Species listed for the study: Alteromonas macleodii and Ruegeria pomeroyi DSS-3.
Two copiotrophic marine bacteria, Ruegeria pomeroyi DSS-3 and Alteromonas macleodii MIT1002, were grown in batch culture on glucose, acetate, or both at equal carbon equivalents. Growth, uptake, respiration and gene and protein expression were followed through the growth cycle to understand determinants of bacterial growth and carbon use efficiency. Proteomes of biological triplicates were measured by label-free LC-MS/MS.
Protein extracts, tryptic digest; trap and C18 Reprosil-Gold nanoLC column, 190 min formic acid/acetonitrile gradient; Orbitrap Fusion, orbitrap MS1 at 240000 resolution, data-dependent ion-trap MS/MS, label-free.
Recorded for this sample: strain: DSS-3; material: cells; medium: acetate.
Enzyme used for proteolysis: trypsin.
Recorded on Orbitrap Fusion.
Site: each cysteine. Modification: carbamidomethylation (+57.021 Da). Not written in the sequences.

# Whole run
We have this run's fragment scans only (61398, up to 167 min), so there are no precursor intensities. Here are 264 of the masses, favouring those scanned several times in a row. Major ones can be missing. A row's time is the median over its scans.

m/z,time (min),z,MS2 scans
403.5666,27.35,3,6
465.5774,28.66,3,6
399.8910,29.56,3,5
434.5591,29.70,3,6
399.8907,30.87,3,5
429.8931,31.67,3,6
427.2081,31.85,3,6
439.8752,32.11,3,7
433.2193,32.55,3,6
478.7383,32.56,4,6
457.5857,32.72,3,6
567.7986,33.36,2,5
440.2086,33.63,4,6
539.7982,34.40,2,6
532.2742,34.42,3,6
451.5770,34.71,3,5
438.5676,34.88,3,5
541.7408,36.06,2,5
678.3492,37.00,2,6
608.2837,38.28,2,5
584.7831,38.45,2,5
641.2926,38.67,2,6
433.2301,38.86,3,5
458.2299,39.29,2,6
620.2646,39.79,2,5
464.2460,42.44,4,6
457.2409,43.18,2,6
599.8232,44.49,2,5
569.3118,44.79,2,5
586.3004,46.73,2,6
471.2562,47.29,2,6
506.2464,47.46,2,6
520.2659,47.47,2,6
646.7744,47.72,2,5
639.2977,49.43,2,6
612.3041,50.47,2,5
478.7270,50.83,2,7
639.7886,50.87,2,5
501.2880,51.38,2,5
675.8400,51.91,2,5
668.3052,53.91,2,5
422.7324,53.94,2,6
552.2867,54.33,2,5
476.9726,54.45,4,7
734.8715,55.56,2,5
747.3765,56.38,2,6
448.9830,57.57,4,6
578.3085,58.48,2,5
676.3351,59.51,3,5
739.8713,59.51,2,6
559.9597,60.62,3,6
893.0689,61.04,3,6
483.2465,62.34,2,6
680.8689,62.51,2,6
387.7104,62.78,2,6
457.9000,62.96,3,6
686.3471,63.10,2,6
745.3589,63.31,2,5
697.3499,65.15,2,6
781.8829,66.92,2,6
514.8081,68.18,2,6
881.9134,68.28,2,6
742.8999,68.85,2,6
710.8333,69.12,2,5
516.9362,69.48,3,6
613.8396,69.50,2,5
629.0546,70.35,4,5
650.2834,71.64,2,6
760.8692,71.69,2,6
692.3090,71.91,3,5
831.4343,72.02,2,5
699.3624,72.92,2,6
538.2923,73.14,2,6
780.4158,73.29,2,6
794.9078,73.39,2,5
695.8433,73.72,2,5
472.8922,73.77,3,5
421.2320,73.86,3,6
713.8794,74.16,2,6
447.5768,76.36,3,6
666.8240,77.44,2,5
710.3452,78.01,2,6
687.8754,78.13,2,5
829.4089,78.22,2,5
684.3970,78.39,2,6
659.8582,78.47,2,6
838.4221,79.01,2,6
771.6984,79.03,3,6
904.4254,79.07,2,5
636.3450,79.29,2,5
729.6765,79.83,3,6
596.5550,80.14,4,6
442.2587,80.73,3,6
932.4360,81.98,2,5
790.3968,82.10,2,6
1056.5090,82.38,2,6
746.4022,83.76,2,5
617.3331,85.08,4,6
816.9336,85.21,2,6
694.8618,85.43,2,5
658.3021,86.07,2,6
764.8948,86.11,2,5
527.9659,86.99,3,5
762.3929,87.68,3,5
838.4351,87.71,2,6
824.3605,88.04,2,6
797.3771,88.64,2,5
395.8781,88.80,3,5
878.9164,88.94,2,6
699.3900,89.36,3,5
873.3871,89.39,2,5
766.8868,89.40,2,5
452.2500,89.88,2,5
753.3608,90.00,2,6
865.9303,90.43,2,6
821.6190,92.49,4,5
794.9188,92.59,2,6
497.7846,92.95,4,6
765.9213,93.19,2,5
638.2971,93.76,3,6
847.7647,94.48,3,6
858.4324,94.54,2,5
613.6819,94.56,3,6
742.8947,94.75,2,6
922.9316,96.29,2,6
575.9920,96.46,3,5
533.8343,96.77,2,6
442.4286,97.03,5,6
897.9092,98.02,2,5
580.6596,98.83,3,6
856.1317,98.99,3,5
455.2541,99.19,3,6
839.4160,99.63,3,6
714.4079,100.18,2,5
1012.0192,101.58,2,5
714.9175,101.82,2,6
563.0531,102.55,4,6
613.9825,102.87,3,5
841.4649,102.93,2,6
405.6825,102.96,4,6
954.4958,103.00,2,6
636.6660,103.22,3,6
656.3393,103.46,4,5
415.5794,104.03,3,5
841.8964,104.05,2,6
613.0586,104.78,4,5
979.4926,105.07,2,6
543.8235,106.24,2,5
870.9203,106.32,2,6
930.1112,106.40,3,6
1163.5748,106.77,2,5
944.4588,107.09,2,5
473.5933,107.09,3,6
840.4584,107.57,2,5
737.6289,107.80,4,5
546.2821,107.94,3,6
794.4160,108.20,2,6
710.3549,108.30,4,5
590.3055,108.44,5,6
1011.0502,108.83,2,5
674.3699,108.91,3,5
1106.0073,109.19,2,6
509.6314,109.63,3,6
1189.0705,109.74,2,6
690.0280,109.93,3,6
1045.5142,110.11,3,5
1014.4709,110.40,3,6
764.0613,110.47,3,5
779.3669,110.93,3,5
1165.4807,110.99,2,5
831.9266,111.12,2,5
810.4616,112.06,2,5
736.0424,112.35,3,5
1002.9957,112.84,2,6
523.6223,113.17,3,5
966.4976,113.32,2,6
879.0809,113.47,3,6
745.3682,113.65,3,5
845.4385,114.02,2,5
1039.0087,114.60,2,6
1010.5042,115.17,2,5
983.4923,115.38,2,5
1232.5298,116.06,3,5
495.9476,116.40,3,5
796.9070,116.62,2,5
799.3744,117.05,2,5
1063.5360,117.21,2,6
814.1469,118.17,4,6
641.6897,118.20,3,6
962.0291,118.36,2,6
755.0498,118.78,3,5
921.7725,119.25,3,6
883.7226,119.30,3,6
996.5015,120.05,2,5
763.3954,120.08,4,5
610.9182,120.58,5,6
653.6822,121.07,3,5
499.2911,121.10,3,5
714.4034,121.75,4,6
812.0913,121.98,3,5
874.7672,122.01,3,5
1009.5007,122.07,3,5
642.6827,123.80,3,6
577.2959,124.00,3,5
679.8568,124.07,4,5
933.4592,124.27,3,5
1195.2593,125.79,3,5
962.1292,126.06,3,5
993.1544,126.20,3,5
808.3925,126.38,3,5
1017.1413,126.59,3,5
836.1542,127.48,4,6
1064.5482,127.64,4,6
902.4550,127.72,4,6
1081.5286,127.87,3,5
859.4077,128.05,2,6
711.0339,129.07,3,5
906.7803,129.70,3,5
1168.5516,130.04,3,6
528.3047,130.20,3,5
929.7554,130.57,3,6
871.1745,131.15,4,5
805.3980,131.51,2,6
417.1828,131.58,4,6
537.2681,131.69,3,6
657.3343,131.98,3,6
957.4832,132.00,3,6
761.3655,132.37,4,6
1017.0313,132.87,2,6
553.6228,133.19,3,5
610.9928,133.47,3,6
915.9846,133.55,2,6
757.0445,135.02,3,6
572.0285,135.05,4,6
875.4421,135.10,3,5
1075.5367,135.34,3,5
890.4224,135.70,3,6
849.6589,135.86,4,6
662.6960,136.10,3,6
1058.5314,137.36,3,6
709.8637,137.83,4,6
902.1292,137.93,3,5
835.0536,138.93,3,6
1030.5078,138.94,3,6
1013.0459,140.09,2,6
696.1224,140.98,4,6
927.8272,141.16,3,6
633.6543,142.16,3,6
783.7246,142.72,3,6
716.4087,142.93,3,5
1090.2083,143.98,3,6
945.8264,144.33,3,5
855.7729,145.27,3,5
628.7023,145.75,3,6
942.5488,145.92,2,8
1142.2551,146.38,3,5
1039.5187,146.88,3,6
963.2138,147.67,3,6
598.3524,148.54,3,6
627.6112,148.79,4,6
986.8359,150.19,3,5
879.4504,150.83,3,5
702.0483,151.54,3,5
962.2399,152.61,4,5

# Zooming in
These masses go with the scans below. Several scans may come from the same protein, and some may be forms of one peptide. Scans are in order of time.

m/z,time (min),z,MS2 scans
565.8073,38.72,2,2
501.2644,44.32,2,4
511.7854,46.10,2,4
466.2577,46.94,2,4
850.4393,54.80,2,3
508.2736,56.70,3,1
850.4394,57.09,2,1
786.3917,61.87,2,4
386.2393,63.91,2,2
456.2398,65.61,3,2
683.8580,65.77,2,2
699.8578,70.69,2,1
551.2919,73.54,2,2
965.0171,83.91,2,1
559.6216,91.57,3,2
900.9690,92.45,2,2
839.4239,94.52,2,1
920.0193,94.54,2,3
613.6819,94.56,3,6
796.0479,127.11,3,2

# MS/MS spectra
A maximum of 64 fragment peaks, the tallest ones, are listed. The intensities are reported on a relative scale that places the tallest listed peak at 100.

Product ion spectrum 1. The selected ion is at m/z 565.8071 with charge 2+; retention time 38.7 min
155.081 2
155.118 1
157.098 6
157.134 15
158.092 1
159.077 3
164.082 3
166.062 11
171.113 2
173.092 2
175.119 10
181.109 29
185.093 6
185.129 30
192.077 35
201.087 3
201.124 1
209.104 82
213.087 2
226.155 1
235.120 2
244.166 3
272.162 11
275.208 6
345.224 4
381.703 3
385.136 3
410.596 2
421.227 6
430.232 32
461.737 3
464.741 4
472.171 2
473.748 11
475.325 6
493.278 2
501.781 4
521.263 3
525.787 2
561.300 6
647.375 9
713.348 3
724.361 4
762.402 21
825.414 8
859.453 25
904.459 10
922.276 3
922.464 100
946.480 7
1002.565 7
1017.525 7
Peak identities:
y2 +KK: 275.208
y4 +SI: 475.325
y6 +GD: 647.375
y7 +N[Deamidated]: 762.402
y7^2: 381.703
y8 +P: 859.453
y8^2: 430.232
y9 +S: 946.480
y9^2: 473.748
y10 +A: 1017.525
b2 +IA: 185.129
b3 +S: 272.162
y8-18^2: 421.227
y9-18^2: 464.741
a2: 157.134
a3: 244.166
int(PN[Deamidated]GD): 385.136
int(PN[Deamidated]GDS): 472.171
Assignment: IASPN[Deamidated]GDSIKK (confidence 0.99)
Source protein: Polyribonucleotide nucleotidyltransferase (pnp, Q5LN23)

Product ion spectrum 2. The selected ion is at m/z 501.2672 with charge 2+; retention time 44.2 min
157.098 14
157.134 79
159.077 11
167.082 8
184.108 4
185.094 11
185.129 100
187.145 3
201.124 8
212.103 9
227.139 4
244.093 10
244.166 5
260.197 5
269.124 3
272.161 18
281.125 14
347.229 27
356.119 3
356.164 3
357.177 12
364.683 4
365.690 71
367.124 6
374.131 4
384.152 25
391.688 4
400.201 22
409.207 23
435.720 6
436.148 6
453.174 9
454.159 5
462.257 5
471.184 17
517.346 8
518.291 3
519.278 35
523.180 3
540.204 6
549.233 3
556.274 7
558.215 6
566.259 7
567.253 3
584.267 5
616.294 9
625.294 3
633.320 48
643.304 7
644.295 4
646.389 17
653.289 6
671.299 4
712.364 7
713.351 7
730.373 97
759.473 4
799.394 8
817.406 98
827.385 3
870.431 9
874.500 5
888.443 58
Against scan 1, the neutral mass is about 129.08 Da lighter. Recurring here: that scan's b2 and b3. Shifted by that mass, divided by the ion's charge: scan 1's y7 to 633.320 (y6 here), y8 to 730.373 (y7 here), y8^2 to 365.690 (y7^2 here), y9 to 817.406 (y8 here), y9^2 to 409.207 (y8^2 here).
Peak identities:
y2 +IK: 260.197
y3 +S: 347.229
y4 +D: 462.257
y5 +G: 519.278
y6 +N: 633.320
y7 +P: 730.373
y7^2: 365.690
y8 +S: 817.406
y8^2: 409.207
y9 +A: 888.443
b2 +IA: 185.129
b3 +S: 272.161
y6-17: 616.294
y7-18: 712.364
y7-17: 713.351
y7-17^2: 357.177
y8-18: 799.394
y8-18^2: 400.201
y9-18: 870.431
y9-18^2: 435.720
a2: 157.134
a3: 244.166
int(SP-28): 157.098
int(AS): 159.077
int(SP-18): 167.082
int(PN-28): 184.108
int(SP): 185.094
int(SI): 201.124
int(PN): 212.103
int(PNG): 269.124
int(NGDS): 374.131
int(PNGD): 384.152
int(PNGDS): 471.184
int(PNGDSI): 584.267
Assignment: IASPNGDSIK (confidence 0.99)
Source protein: Polyribonucleotide nucleotidyltransferase (pnp, Q5LN23)

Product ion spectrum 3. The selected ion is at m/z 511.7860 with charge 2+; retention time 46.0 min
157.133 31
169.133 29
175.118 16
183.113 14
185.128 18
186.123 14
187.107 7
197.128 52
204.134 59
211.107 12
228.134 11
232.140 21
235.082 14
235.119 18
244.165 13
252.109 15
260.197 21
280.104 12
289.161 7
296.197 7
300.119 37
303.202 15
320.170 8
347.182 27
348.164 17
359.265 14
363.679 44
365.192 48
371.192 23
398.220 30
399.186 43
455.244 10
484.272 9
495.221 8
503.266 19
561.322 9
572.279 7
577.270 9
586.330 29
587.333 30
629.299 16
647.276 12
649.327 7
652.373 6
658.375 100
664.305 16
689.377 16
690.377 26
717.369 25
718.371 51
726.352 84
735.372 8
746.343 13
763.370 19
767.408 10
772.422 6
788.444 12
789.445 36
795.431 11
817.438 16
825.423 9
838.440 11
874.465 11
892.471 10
Peak identities:
y2 +LK: 260.197
y3 +V: 359.265
y5 +SD: 561.322
y6 +P: 658.375
y7 +H: 795.431
y7^2: 398.220
y8^2 +N: 455.244
b2 +LN: 228.134
b3 +H: 365.192
b6 +PSD: 664.305
b7 +V: 763.370
b2-17: 211.107
b3-18: 347.182
b3-17: 348.164
b6-17: 647.276
b7-17: 746.343
a7: 735.372
precursor-17^2: 503.266
int(PSD): 300.119
int(PSDV): 399.186
Assignment: LNHPSDVLK (confidence 0.99)
Source protein: Polyribonucleotide nucleotidyltransferase (pnp, Q5LN23)
Likely also present: ALADGHTLPK (2+), giving b2 185.128, y2 244.165, b4 371.192, y6 652.373, y7 767.408, y8 838.440

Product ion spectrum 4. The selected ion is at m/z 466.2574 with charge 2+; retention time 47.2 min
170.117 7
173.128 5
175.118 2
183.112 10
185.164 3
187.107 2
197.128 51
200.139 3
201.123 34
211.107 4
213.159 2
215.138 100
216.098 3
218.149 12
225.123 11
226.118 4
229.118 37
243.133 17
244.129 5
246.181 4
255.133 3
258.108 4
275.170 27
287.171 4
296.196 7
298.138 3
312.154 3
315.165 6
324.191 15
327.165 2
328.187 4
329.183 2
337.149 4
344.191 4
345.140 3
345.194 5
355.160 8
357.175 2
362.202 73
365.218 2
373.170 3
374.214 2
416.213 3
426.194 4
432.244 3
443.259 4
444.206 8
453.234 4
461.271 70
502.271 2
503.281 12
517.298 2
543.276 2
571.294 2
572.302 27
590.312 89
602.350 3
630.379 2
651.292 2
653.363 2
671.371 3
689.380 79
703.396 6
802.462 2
Peak identities:
y2 +AK: 218.149
y3 +G: 275.170
y4 +S: 362.202
y5 +V: 461.271
y6 +E: 590.312
y7 +V: 689.380
y7^2: 345.194
y8 +I: 802.462
b2 +EI: 243.133
y2-18: 200.139
y2-17: 201.123
y4-18: 344.191
y5-18: 443.259
y6-18: 572.302
y7-18: 671.371
b2-18: 225.123
b3-18: 324.191
b4-18: 453.234
a2: 215.138
int(IV-28): 185.164
int(VS): 187.107
int(VE-18): 211.107
int(IV): 213.159
int(SGA): 216.098
int(VSG-18): 226.118
int(VE): 229.118
int(VSG): 244.129
int(VSGA): 315.165
int(VEV): 328.187
int(EVSG): 373.170
Assignment: EIVEVSGAK (confidence 0.99)
Source protein: Polyribonucleotide nucleotidyltransferase (pnp, Q5LN23)

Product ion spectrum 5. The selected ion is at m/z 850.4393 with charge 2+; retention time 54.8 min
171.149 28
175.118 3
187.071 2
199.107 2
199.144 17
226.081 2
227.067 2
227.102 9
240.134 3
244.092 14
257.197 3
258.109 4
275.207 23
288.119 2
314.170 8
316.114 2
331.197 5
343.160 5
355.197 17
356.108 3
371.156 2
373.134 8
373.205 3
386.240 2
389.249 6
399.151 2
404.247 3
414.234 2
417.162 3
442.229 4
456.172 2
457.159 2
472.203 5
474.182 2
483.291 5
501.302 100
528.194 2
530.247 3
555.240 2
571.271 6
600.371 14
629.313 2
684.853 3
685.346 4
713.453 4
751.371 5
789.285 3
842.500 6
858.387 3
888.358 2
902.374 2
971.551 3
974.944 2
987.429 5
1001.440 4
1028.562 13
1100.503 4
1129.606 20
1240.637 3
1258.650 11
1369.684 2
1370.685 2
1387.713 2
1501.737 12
Peak identities:
y2 +KK: 275.207
y3 +E: 404.247
y4 +P: 501.302
y5 +V: 600.371
y6 +I: 713.453
y7 +E: 842.500
y9 +GE: 1028.562
y10 +T: 1129.606
y11 +E: 1258.650
y13 +DQ: 1501.737
y13^2: 751.371
b2 +VV: 199.144
b3 +D: 314.170
b4 +Q: 442.229
b5 +E: 571.271
b8 +TGE: 858.387
b9 +E: 987.429
b10 +I: 1100.503
y2-18: 257.197
y3-18: 386.240
y4-18: 483.291
y11-18: 1240.637
y12-17: 1369.684
y12-18^2: 684.853
y12-17^2: 685.346
a2: 171.149
a4: 414.234
int(GE): 187.071
int(PE-28): 199.107
int(PE): 227.102
int(DQ): 244.092
int(QE): 258.109
int(ETG): 288.119
int(GEE): 316.114
int(VDQ): 343.160
int(PEK): 355.197
int(DQE): 373.134
int(ETGE): 417.162
int(VDQE): 472.203
int(DQET): 474.182
y12-17 13C: 1370.685
Assignment: VVDQETGEEIVPEKK (confidence 0.99)
Source protein: Polyribonucleotide nucleotidyltransferase (pnp, Q5LN23)

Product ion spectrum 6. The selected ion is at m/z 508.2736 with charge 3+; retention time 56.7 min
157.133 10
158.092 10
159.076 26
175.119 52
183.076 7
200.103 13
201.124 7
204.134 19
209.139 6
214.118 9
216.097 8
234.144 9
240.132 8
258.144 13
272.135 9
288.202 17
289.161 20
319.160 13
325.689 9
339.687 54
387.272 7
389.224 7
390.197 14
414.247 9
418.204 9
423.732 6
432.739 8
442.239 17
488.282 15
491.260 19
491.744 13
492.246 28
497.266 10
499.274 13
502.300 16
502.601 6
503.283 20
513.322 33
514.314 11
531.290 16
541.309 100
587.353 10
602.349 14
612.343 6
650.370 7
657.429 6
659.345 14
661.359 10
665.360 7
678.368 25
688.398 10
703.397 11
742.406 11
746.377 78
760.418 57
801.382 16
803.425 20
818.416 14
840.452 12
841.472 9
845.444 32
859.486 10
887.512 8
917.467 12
Peak identities:
y1 +R: 175.119
y2 +N: 289.161
y3 +E: 418.204
y4 +I: 531.290
y5 +Q: 659.345
y6 +S: 746.377
y7 +V: 845.444
b2 +RD: 272.135
b4 +GL: 442.239
b5 +V: 541.309
b6 +H: 678.368
b6^2: 339.687
b7^2 +V: 389.224
b8^2 +S: 432.739
y1-17: 158.092
b8-18^2: 423.732
a4: 414.247
a6: 650.370
precursor-17^3: 502.601
int(SQ): 216.097
Assignment: RDGLVHVSQIENR (confidence 0.99)
Source protein: Polyribonucleotide nucleotidyltransferase (pnp, Q5LN23)

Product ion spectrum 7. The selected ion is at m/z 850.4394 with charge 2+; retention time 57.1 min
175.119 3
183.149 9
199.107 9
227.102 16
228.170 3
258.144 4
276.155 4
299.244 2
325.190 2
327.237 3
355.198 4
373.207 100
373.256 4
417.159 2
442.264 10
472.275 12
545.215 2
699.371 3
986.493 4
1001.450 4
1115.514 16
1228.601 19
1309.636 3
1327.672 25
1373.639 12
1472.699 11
Peak identities:
y2 +EK: 276.155
y3 +P: 373.207
y4 +V: 472.275
y12: 1373.639
y13 +V: 1472.699
b2 +KV: 228.170
b3 +V: 327.237
b4 +D: 442.264
b6 +QE: 699.371
b10: 1115.514
b11 +I: 1228.601
b12 +V: 1327.672
y2-18: 258.144
y3-18: 355.198
a3: 299.244
int(PE-28): 199.107
int(PE): 227.102
int(ETGE): 417.159
Assignment: KVVDQETGEEIVPEK (confidence 0.99)
Source protein: Polyribonucleotide nucleotidyltransferase (pnp, Q5LN23)

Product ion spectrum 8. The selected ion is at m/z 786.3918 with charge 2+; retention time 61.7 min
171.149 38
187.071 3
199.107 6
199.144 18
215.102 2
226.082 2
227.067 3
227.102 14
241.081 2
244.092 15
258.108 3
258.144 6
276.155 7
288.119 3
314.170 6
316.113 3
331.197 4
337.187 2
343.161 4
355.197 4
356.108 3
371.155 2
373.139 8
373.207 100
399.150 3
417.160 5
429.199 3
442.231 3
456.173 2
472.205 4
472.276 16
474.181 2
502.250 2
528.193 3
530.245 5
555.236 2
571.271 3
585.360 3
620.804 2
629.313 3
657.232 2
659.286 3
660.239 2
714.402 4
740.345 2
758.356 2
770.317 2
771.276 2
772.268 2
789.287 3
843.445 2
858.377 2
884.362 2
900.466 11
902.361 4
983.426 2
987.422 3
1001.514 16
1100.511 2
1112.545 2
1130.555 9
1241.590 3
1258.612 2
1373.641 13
Against scan 5, this peptide measures about 128.10 Da lighter. The peaks in common include scan 5's b2, b3, b4, b5, b8, b9 and b10. Shifted by that mass: scan 5's y3 to 276.155 (y2 here), y4 to 373.207 (y3 here), y5 to 472.276 (y4 here), y6 to 585.360 (y5 here), y7 to 714.402 (y6 here).
Peak identities:
y2 +EK: 276.155
y3 +P: 373.207
y4 +V: 472.276
y5 +I: 585.360
y6 +E: 714.402
y7 +E: 843.445
y8 +G: 900.466
y9 +T: 1001.514
y10 +E: 1130.555
y11 +Q: 1258.612
y12 +D: 1373.641
b2 +VV: 199.144
b3 +D: 314.170
b4 +Q: 442.231
b5 +E: 571.271
b8 +TGE: 858.377
b9 +E: 987.422
b10 +I: 1100.511
y2-18: 258.144
y3-18: 355.197
y10-18: 1112.545
y11-17: 1241.590
y11-18^2: 620.804
a2: 171.149
int(GE): 187.071
int(PE-28): 199.107
int(VD): 215.102
int(PE): 227.102
int(DQ): 244.092
int(QE): 258.108
int(ETG): 288.119
int(GEE): 316.113
int(VDQ): 343.161
int(ETGE): 417.160
int(GEEI): 429.199
int(VDQE): 472.205
int(DQET): 474.181
Assignment: VVDQETGEEIVPEK (confidence 0.99)
Source protein: Polyribonucleotide nucleotidyltransferase (pnp, Q5LN23)

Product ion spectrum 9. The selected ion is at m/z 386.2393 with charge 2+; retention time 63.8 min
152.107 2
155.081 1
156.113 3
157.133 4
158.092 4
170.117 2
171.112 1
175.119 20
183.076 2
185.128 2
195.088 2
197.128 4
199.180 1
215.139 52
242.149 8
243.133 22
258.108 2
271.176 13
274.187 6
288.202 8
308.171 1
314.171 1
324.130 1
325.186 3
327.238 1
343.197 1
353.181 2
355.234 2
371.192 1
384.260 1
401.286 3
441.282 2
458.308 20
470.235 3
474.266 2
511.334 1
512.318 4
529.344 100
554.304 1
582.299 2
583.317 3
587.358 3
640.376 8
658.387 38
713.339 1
Peak identities:
y1 +R: 175.119
y2 +L: 288.202
y3 +I: 401.286
y4 +G: 458.308
y5 +A: 529.344
y6 +E: 658.387
b2 +LE: 243.133
b3 +A: 314.171
b4 +G: 371.192
y1-17: 158.092
y2-17: 271.176
y3-17: 384.260
y4-17: 441.282
y5-17: 512.318
y6-18: 640.376
b4-18: 353.181
a2: 215.139
a4: 343.197
int(GI): 171.112
int(AGI): 242.149
int(EAG): 258.108
int(AGIL): 355.234
Assignment: LEAGILR (confidence 0.99)
Source protein: Polyribonucleotide nucleotidyltransferase (pnp, Q5LN23)

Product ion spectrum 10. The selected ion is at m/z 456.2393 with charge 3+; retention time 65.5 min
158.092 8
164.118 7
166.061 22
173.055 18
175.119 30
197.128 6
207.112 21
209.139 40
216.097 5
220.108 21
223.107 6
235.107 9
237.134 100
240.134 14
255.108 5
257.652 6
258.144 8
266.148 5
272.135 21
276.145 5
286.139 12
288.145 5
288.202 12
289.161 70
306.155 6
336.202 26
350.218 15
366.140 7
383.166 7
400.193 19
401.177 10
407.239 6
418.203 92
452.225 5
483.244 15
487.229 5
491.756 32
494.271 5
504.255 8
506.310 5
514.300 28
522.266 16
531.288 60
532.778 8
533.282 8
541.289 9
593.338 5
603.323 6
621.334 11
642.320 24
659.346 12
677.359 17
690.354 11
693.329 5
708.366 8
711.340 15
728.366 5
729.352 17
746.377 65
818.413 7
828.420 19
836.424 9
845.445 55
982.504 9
Relative to scan 6, this peptide measures about 156.10 Da lighter. Shared peaks include that scan's y1, y2, y3, y4, y5, y6 and y7. Shifted by that mass: scan 6's b4 to 286.139 (b3 here), b6 to 522.266 (b5 here).
Peak identities:
y1 +R: 175.119
y2 +N: 289.161
y3 +E: 418.203
y4 +I: 531.288
y4^2: 266.148
y5 +Q: 659.346
y6 +S: 746.377
y7 +V: 845.445
y8 +H: 982.504
y8^2: 491.756
y9^2 +V: 541.289
b2 +DG: 173.055
b3 +L: 286.139
b5 +VH: 522.266
b6 +V: 621.334
b7 +S: 708.366
b8 +Q: 836.424
y1-17: 158.092
y2-17: 272.135
y3-18: 400.193
y3-17: 401.177
y5-17: 642.320
y6-18: 728.366
y6-17: 729.352
y7-17: 828.420
y8-17^2: 483.244
y9-17^2: 532.778
b5-18: 504.255
b6-18: 603.323
b7-18: 690.354
b8-18: 818.413
a3: 258.144
a5: 494.271
a6: 593.338
int(VH-28): 209.139
int(SQ): 216.097
int(VH): 237.134
int(VHV): 336.202
int(LVH): 350.218
int(GLVH): 407.239
int(HVSQ): 452.225
y9-17^2 13C: 533.282
Assignment: DGLVHVSQIENR (confidence 0.99)
Source protein: Polyribonucleotide nucleotidyltransferase (pnp, Q5LN23)

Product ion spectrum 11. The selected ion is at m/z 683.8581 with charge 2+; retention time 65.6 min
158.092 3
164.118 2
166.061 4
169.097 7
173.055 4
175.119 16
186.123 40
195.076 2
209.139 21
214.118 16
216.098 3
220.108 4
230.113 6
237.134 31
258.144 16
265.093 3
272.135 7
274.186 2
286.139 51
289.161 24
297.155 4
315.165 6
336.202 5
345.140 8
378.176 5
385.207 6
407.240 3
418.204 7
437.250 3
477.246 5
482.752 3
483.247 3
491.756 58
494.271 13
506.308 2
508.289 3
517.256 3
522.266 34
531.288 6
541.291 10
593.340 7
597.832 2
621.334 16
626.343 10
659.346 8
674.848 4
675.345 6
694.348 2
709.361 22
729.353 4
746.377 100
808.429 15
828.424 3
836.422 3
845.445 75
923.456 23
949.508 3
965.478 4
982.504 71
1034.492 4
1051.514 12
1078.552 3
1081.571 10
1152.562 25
The same neutral mass as scan 10, at another charge and at about the same time. Recurring here: that scan's y3, y4, y5, y6, y7, y8, y8^2 and y9^2.
Peak identities:
y1 +R: 175.119
y2 +N: 289.161
y3 +E: 418.204
y4 +I: 531.288
y5 +Q: 659.346
y6 +S: 746.377
y7 +V: 845.445
y8 +H: 982.504
y8^2: 491.756
y9 +V: 1081.571
y9^2: 541.291
y10^2 +L: 597.832
y11^2 +G: 626.343
b2 +DG: 173.055
b3 +L: 286.139
b4 +V: 385.207
b5 +H: 522.266
b6 +V: 621.334
b8 +SQ: 836.422
b9 +I: 949.508
b10 +E: 1078.552
y1-17: 158.092
y2-17: 272.135
y6-17: 729.353
y7-17: 828.424
y8-17: 965.478
y8-18^2: 482.752
y8-17^2: 483.247
a3: 258.144
a5: 494.271
a6: 593.340
precursor-18^2: 674.848
precursor-17^2: 675.345
int(VH-28): 209.139
int(SQ): 216.098
int(VH): 237.134
int(VHV): 336.202
int(GLVH): 407.240
Assignment: DGLVHVSQIENR (confidence 0.99)
Source protein: Polyribonucleotide nucleotidyltransferase (pnp, Q5LN23)
Likely also present: NVTQDVSNAYVR (2+), giving b2 214.118, y2 274.186, b3 315.165, y3 437.250, y4 508.289, y6 709.361, y7 808.429, y8 923.456, y9 1051.514, y10 1152.562

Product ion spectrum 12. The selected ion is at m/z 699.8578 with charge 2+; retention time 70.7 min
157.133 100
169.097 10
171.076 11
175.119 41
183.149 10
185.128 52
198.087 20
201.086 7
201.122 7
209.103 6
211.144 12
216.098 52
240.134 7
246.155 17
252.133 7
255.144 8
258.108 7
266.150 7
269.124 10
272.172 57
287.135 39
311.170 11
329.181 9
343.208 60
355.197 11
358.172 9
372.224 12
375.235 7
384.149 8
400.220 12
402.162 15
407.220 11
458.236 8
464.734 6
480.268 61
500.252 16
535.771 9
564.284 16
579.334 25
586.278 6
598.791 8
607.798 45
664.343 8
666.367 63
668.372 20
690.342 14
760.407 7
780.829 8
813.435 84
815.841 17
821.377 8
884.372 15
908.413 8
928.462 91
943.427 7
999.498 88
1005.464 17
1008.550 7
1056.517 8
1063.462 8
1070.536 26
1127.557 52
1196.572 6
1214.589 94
Peak identities:
y1 +R: 175.119
y2 +P: 272.172
y3 +A: 343.208
y4 +H: 480.268
y5 +V: 579.334
y6 +S: 666.367
y7 +F: 813.435
y7^2: 407.220
y8 +D: 928.462
y8^2: 464.734
y9 +A: 999.498
y9^2: 500.252
y10 +A: 1070.536
y10^2: 535.771
y12 +SG: 1214.589
y12^2: 607.798
y13^2 +L: 664.343
b2 +AL: 185.128
b4 +SG: 329.181
b5 +A: 400.220
b7 +AD: 586.278
b11: 1056.517
y2-17: 255.144
y12-18: 1196.572
y12-18^2: 598.791
b4-18: 311.170
a2: 157.133
a5: 372.224
int(AP): 169.097
int(SGA-18): 198.087
int(LS): 201.122
int(HA): 209.103
int(SGA): 216.098
int(AAD): 258.108
int(SGAA): 287.135
Assignment: ALSGAADFSVHAPR (confidence 0.99)
Source protein: Polyribonucleotide nucleotidyltransferase (pnp, Q5LN23)

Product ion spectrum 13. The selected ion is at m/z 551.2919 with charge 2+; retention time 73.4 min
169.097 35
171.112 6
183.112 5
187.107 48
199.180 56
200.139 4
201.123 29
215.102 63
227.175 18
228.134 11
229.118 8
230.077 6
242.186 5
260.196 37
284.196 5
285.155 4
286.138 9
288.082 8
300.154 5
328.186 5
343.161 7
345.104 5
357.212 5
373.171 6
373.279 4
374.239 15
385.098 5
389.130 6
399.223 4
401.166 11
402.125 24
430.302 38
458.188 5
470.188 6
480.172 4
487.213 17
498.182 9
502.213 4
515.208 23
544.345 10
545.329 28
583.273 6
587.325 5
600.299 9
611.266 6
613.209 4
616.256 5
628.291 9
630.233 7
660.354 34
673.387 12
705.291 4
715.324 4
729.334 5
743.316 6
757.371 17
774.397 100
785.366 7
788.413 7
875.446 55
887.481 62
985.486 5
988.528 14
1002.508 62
Peak identities:
y2 +IK: 260.196
y3 +I: 373.279
y4 +G: 430.302
y5 +D: 545.329
y6 +D: 660.354
y7 +N: 774.397
y8 +I: 887.481
y9 +D: 1002.508
b2 +VD: 215.102
b3 +I: 328.186
y2-18: 242.186
y7-17: 757.371
y9-17: 985.486
a2: 187.107
int(GI): 171.112
int(II-28): 199.180
int(IN-28): 200.139
int(DI-28): 201.123
int(II): 227.175
int(IN): 228.134
int(DI): 229.118
int(ND): 230.077
int(GII): 284.196
int(DGI): 286.138
int(DDG): 288.082
int(DIN): 343.161
int(NDD): 345.104
int(DGII): 399.223
int(DDGI): 401.166
int(NDDG): 402.125
int(DIND): 458.188
Assignment: VDINDDGIIK (confidence 0.99)
Source protein: Polyribonucleotide nucleotidyltransferase (pnp, Q5LN23)

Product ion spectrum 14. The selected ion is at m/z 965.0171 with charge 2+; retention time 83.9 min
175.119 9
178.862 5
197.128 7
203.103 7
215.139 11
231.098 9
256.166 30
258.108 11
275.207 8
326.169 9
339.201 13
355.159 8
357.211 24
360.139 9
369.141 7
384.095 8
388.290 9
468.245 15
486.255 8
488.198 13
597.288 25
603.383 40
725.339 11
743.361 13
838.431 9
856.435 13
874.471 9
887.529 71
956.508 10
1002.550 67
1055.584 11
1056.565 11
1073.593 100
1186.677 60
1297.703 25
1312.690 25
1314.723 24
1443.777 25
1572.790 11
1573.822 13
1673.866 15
Peak identities:
y2 +KK: 275.207
y3 +L: 388.290
y6 +GSA: 603.383
y9 +GNL: 887.529
y10 +D: 1002.550
y11 +A: 1073.593
y12 +L: 1186.677
y13 +Q: 1314.723
y14 +E: 1443.777
y16 +TE: 1673.866
b3 +AAL: 256.166
b4 +T: 357.211
b5 +E: 486.255
b7 +EQ: 743.361
b8 +L: 856.435
y11-18: 1055.584
y11-17: 1056.565
y13-17: 1297.703
b4-18: 339.201
b5-18: 468.245
b6-18: 597.288
b7-18: 725.339
b8-18: 838.431
precursor-17^2: 956.508
int(LT-18): 197.128
int(TE-28): 203.103
int(LT): 215.139
int(TE): 231.098
int(EQ): 258.108
int(TEE): 360.139
int(TEEQ): 488.198
Assignment: AALTEEQLADGNLGSALKK (confidence 0.99)
Source protein: Polyribonucleotide nucleotidyltransferase (pnp, Q5LN23)

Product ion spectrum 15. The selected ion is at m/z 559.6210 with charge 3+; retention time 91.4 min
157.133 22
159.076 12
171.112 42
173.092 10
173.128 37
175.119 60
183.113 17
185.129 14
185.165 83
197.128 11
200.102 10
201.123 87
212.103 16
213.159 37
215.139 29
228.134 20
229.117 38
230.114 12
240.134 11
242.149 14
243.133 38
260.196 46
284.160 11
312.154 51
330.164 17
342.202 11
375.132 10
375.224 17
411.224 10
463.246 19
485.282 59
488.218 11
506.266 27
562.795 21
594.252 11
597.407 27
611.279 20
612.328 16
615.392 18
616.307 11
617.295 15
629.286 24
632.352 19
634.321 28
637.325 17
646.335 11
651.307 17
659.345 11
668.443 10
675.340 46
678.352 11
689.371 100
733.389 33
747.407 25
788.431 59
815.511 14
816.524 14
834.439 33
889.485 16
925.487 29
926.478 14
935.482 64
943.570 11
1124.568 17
Peak identities:
y2 +IK: 260.196
y3 +D: 375.224
y4 +M: 506.266
y5 +Q: 634.321
y6 +L: 747.407
y7 +S: 834.439
y8 +T: 935.482
b2 +VA: 171.112
b3 +G: 228.134
b7: 629.286
y5-18: 616.307
y5-17: 617.295
b7-18: 611.279
int(AGT-18): 212.103
int(AGT): 230.114
int(QMD): 375.132
int(LQMD): 488.218
Assignment: VAGTENGITSLQMDIK (confidence 0.99)
Source protein: Polyribonucleotide nucleotidyltransferase (pnp, Q5LN23)

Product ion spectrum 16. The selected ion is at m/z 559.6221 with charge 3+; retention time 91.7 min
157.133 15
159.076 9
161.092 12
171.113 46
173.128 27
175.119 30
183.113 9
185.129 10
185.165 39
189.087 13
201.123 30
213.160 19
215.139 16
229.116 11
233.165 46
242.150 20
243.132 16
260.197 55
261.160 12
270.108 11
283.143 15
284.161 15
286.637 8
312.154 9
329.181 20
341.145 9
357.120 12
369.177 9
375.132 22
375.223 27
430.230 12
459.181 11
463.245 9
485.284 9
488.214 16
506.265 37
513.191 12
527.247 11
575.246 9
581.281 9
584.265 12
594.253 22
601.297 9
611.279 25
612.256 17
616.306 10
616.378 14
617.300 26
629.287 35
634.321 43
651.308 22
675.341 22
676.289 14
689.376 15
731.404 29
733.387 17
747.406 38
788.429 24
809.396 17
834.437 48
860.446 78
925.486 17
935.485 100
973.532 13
The same precursor as scan 15 and at about the same time. Shared peaks include that scan's b7, y2, y3, y4, y5, y6, y7 and y8.
Peak identities:
y2 +IK: 260.197
y3 +D: 375.223
y4 +M: 506.265
y5 +Q: 634.321
y6 +L: 747.406
y7 +S: 834.437
y8 +T: 935.485
b2 +VA: 171.113
b4 +GT: 329.181
b7 +ENG: 629.287
y5-18: 616.306
y5-17: 617.300
b7-18: 611.279
b7-17: 612.256
a7: 601.297
int(QMD): 375.132
int(TSLQ): 430.230
int(LQMD): 488.214
Assignment: VAGTENGITSLQMDIK (confidence 0.99)
Source protein: Polyribonucleotide nucleotidyltransferase (pnp, Q5LN23)

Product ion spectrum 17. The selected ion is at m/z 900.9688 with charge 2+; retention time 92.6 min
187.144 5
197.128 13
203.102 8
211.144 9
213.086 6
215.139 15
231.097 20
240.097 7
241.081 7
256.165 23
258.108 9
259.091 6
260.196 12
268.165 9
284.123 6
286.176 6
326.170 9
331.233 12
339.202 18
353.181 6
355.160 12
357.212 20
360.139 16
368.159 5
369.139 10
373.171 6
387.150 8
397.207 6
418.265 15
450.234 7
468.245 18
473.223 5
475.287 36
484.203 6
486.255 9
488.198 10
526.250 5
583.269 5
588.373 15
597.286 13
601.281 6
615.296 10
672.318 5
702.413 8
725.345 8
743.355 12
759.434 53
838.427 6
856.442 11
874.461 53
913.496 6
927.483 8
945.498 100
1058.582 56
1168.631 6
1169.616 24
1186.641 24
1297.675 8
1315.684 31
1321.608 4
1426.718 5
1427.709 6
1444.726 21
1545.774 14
Compared with scan 14, this peptide measures about 128.10 Da lighter. The peaks in common include that scan's b3, b4, b5, b7 and b8. Moved by the same mass: scan 14's y3 to 260.196 (y2 here), y6 to 475.287 (y5 here), y9 to 759.434 (y8 here), y10 to 874.461 (y9 here), y11 to 945.498 (y10 here).
Peak identities:
y2 +LK: 260.196
y3 +A: 331.233
y4 +S: 418.265
y5 +G: 475.287
y6 +L: 588.373
y7 +N: 702.413
y8 +G: 759.434
y9 +D: 874.461
y10 +A: 945.498
y11 +L: 1058.582
y12 +Q: 1186.641
y13 +E: 1315.684
y14 +E: 1444.726
y15 +T: 1545.774
b3 +AAL: 256.165
b4 +T: 357.212
b5 +E: 486.255
b6 +E: 615.296
b7 +Q: 743.355
b8 +L: 856.442
b9 +A: 927.483
y12-18: 1168.631
y12-17: 1169.616
y13-18: 1297.675
y14-18: 1426.718
y14-17: 1427.709
b4-18: 339.202
b5-18: 468.245
b6-18: 597.286
b7-18: 725.345
b8-18: 838.427
int(LT-28): 187.144
int(LT-18): 197.128
int(TE-28): 203.102
int(TE-18): 213.086
int(LT): 215.139
int(TE): 231.097
int(EQ-18): 240.097
int(EE-18): 241.081
int(EQ): 258.108
int(EE): 259.091
int(ALT-18): 268.165
int(ALT): 286.176
int(TEE): 360.139
int(EEQ-18): 369.139
int(EEQ): 387.150
int(LTEE): 473.223
int(TEEQ): 488.198
Assignment: AALTEEQLADGNLGSALK (confidence 0.99)
Source protein: Polyribonucleotide nucleotidyltransferase (pnp, Q5LN23)

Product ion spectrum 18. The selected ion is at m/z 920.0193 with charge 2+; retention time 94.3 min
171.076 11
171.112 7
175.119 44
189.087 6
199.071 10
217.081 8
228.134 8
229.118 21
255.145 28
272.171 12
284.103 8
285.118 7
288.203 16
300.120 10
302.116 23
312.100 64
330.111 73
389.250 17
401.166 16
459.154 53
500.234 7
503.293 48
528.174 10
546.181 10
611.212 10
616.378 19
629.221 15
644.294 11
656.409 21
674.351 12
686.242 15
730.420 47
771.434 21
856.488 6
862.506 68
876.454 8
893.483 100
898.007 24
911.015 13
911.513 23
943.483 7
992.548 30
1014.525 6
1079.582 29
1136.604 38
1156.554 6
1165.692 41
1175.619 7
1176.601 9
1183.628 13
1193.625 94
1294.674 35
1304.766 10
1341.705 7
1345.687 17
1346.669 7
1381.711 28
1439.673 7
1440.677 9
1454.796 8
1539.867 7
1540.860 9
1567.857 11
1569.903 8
Peak identities:
y1 +R: 175.119
y2 +P: 272.171
y6: 656.409
y8 +AE: 856.488
y11 +PIV: 1165.692
y16^2: 862.506
b2 +DT: 217.081
b6: 674.351
b11: 1183.628
b13 +TG: 1341.705
b14 +L: 1454.796
b15 +L: 1567.857
y2-17: 255.145
y12-17: 1304.766
b2-18: 199.071
b3-18: 300.120
b4-18: 401.166
b5-18: 500.234
a2: 189.087
a15: 1539.867
precursor-18^2: 911.015
precursor-17^2: 911.513
a15 13C: 1540.860
Assignment: DTTTVRPIVAETGLLPR (confidence 0.99)
Source protein: Polyribonucleotide nucleotidyltransferase (pnp, Q5LN23)

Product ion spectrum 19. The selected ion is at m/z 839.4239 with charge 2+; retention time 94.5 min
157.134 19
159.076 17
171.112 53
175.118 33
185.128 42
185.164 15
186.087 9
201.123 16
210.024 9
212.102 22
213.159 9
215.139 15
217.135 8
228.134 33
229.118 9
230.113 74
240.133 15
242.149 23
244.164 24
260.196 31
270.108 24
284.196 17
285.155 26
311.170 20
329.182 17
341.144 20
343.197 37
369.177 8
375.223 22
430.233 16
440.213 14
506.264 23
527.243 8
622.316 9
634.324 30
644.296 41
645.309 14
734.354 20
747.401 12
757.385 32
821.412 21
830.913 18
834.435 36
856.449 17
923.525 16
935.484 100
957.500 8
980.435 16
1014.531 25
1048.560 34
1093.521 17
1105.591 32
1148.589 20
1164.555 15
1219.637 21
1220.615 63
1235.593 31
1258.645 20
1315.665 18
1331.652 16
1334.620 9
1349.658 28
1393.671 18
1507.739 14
Relative to scan 16, this peptide measures about 0.99 Da heavier. Recurring here: scan 16's b4, y2, y3, y4, y5, y6, y7 and y8.
Peak identities:
y2 +IK: 260.196
y3 +D: 375.223
y4 +M: 506.264
y5 +Q: 634.324
y6 +L: 747.401
y7 +S: 834.435
y8 +T: 935.484
y9 +I: 1048.560
y10 +G: 1105.591
y11 +N[Deamidated]: 1220.615
y12 +E: 1349.658
y14 +GT: 1507.739
b2 +VA: 171.112
b3 +G: 228.134
b4 +T: 329.182
y12-18: 1331.652
b4-18: 311.170
b5-18: 440.213
precursor-17^2: 830.913
int(AGT-18): 212.102
int(AGT): 230.113
Assignment: VAGTEN[Deamidated]GITSLQMDIK (confidence 0.99)
Source protein: Polyribonucleotide nucleotidyltransferase (pnp, Q5LN23)

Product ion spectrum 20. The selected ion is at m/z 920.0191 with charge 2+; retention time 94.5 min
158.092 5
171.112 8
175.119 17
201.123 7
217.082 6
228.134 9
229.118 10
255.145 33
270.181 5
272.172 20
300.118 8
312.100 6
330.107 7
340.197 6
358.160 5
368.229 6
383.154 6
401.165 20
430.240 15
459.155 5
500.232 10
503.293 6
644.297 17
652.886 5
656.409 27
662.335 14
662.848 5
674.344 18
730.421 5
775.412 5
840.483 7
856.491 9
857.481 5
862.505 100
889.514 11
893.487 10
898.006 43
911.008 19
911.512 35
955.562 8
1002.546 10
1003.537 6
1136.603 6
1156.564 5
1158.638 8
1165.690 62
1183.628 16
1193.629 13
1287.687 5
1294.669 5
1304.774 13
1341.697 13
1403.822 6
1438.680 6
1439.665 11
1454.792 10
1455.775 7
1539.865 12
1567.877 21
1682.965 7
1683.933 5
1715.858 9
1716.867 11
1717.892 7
The same precursor as scan 18 and at about the same time. The peaks in common include scan 18's b14, b15, y1, y2, y6, y8, y11 and y16^2.
Peak identities:
y1 +R: 175.119
y2 +P: 272.172
y6: 656.409
y8 +AE: 856.491
y9 +V: 955.562
y11 +PI: 1165.690
y16^2: 862.505
b2 +DT: 217.082
b6: 674.344
b11: 1183.628
b13 +TG: 1341.697
b14 +L: 1454.792
b15 +L: 1567.877
y1-17: 158.092
y2-17: 255.145
y3-17: 368.229
y12-17: 1304.774
y12-17^2: 652.886
y13-17: 1403.822
b3-18: 300.118
b4-18: 401.165
b5-18: 500.232
b13-17^2: 662.848
a15: 1539.865
precursor-18^2: 911.008
precursor-17^2: 911.512
int(VA): 171.112
int(TV): 201.123
Assignment: DTTTVRPIVAETGLLPR (confidence 0.99)
Source protein: Polyribonucleotide nucleotidyltransferase (pnp, Q5LN23)

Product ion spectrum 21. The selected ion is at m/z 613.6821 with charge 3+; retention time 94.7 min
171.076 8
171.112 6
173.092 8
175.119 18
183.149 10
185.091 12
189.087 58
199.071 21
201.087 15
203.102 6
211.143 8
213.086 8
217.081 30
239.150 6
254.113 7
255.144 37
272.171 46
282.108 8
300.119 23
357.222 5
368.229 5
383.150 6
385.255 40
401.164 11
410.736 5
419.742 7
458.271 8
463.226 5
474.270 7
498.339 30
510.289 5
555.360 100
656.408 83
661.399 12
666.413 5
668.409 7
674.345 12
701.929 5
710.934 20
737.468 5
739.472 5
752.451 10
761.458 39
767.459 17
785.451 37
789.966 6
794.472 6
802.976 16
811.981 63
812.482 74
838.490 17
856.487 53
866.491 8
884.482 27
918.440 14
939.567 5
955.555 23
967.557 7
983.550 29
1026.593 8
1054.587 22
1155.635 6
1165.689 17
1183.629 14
The same neutral mass as scan 18, at another charge and at about the same time. The peaks in common include scan 18's b2, b6, b11, y1, y2, y6, y8 and y11.
Peak identities:
y1 +R: 175.119
y2 +P: 272.171
y3 +L: 385.255
y4 +L: 498.339
y5 +G: 555.360
y6 +T: 656.408
y7 +E: 785.451
y8 +A: 856.487
y9 +V: 955.555
y11 +PI: 1165.689
y12^2 +R: 661.399
y13^2 +V: 710.934
y14^2 +T: 761.458
y15^2 +T: 811.981
b2 +DT: 217.081
b6: 674.345
b8 +PI: 884.482
b9 +V: 983.550
b10 +A: 1054.587
b11 +E: 1183.629
y2-17: 255.144
y3-17: 368.229
y8-18^2: 419.742
y13-18^2: 701.929
y14-18^2: 752.451
y15-18^2: 802.976
b2-18: 199.071
b3-18: 300.119
b4-18: 401.164
a2: 189.087
a10: 1026.593
a11: 1155.635
int(VA): 171.112
int(AE-28): 173.092
int(PI-28): 183.149
int(TT-18): 185.091
int(AE): 201.087
int(TT): 203.102
int(PI): 211.143
int(TVR): 357.222
int(TTVR): 458.271
int(PIVAE): 510.289
y15^2 13C: 812.482
Assignment: DTTTVRPIVAETGLLPR (confidence 0.99)
Source protein: Polyribonucleotide nucleotidyltransferase (pnp, Q5LN23)

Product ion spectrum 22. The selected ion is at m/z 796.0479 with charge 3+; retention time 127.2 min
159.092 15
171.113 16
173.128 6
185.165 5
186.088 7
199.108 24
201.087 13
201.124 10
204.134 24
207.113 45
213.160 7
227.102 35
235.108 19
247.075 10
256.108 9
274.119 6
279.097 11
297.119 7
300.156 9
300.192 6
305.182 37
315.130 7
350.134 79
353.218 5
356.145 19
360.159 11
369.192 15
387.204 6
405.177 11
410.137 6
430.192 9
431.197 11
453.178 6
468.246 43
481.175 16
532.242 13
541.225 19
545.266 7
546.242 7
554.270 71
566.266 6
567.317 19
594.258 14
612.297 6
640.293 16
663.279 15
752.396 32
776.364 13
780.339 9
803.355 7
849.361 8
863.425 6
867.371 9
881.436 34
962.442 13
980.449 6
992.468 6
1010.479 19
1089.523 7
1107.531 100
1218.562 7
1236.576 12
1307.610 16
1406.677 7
Peak identities:
y2 +GK: 204.134
y3 +T: 305.182
y4 +Y: 468.246
y5 +V: 567.317
y7 +GQ: 752.396
y8 +E: 881.436
y9 +E: 1010.479
y10 +P: 1107.531
y10^2: 554.270
y11 +E: 1236.576
y12 +A: 1307.610
y13 +V: 1406.677
b2 +AY: 235.108
b3 +D: 350.134
b4 +M: 481.175
b5 +I: 594.258
b6 +W: 780.339
b7 +S: 867.371
b8 +I: 980.449
y8-18: 863.425
y9-18: 992.468
y10-18: 1089.523
y10-18^2: 545.266
y11-18: 1218.562
b7-18: 849.361
b8-18: 962.442
a2: 207.113
a4: 453.178
a5: 566.266
int(VA): 171.113
int(SI-28): 173.128
int(IV-28): 185.165
int(GQ): 186.088
int(EP-28): 199.108
int(AE): 201.087
int(SI): 201.124
int(IV): 213.160
int(EP): 227.102
int(DM): 247.075
int(WS-18): 256.108
int(WS): 274.119
int(YD): 279.097
int(EGQ-18): 297.119
int(VAE): 300.156
int(SIV): 300.192
int(EGQ): 315.130
int(EPE): 356.145
int(DMI): 360.159
int(IWS-18): 369.192
int(IWS): 387.204
int(YDM): 410.137
int(PEEGQ): 541.225
int(DMIW): 546.242
int(PEEGQV): 640.293
immonium W: 159.092
Assignment: AYDMIWSIVAEPEEGQVYTGK (confidence 0.99)
Source protein: Polyribonucleotide nucleotidyltransferase (pnp, Q5LN23)

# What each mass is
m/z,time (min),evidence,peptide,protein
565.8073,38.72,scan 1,IASPN[Deamidated]GDSIKK,pnp
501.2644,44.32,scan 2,IASPNGDSIK,pnp
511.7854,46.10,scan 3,LNHPSDVLK,pnp
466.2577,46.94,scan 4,EIVEVSGAK,pnp
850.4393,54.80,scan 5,VVDQETGEEIVPEKK,pnp
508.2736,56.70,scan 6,RDGLVHVSQIENR,pnp
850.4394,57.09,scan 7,KVVDQETGEEIVPEK,pnp
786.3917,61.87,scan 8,VVDQETGEEIVPEK,pnp
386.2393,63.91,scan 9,LEAGILR,pnp
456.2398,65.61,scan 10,DGLVHVSQIENR,pnp
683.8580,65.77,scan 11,DGLVHVSQIENR,pnp
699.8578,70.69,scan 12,ALSGAADFSVHAPR,pnp
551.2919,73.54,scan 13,VDINDDGIIK,pnp
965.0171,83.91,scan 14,AALTEEQLADGNLGSALKK,pnp
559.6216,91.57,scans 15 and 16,VAGTENGITSLQMDIK,pnp
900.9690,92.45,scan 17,AALTEEQLADGNLGSALK,pnp
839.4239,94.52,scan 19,VAGTEN[Deamidated]GITSLQMDIK,pnp
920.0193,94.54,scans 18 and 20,DTTTVRPIVAETGLLPR,pnp
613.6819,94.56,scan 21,DTTTVRPIVAETGLLPR,pnp
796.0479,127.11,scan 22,AYDMIWSIVAEPEEGQVYTGK,pnp

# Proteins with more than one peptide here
- Scans 1, 2, 3, 4, 5, 6, 7, 8, 9, 10, 11, 12, 13, 14, 15, 16, 17, 18, 19, 20, 21 and 22: 17 peptides of Polyribonucleotide nucleotidyltransferase (pnp, Q5LN23). These scans cover residues 284-309, 323-339, 499-514, 544-557, 581-631, 648-660, 662-670 and 693-708 of its 714 residues.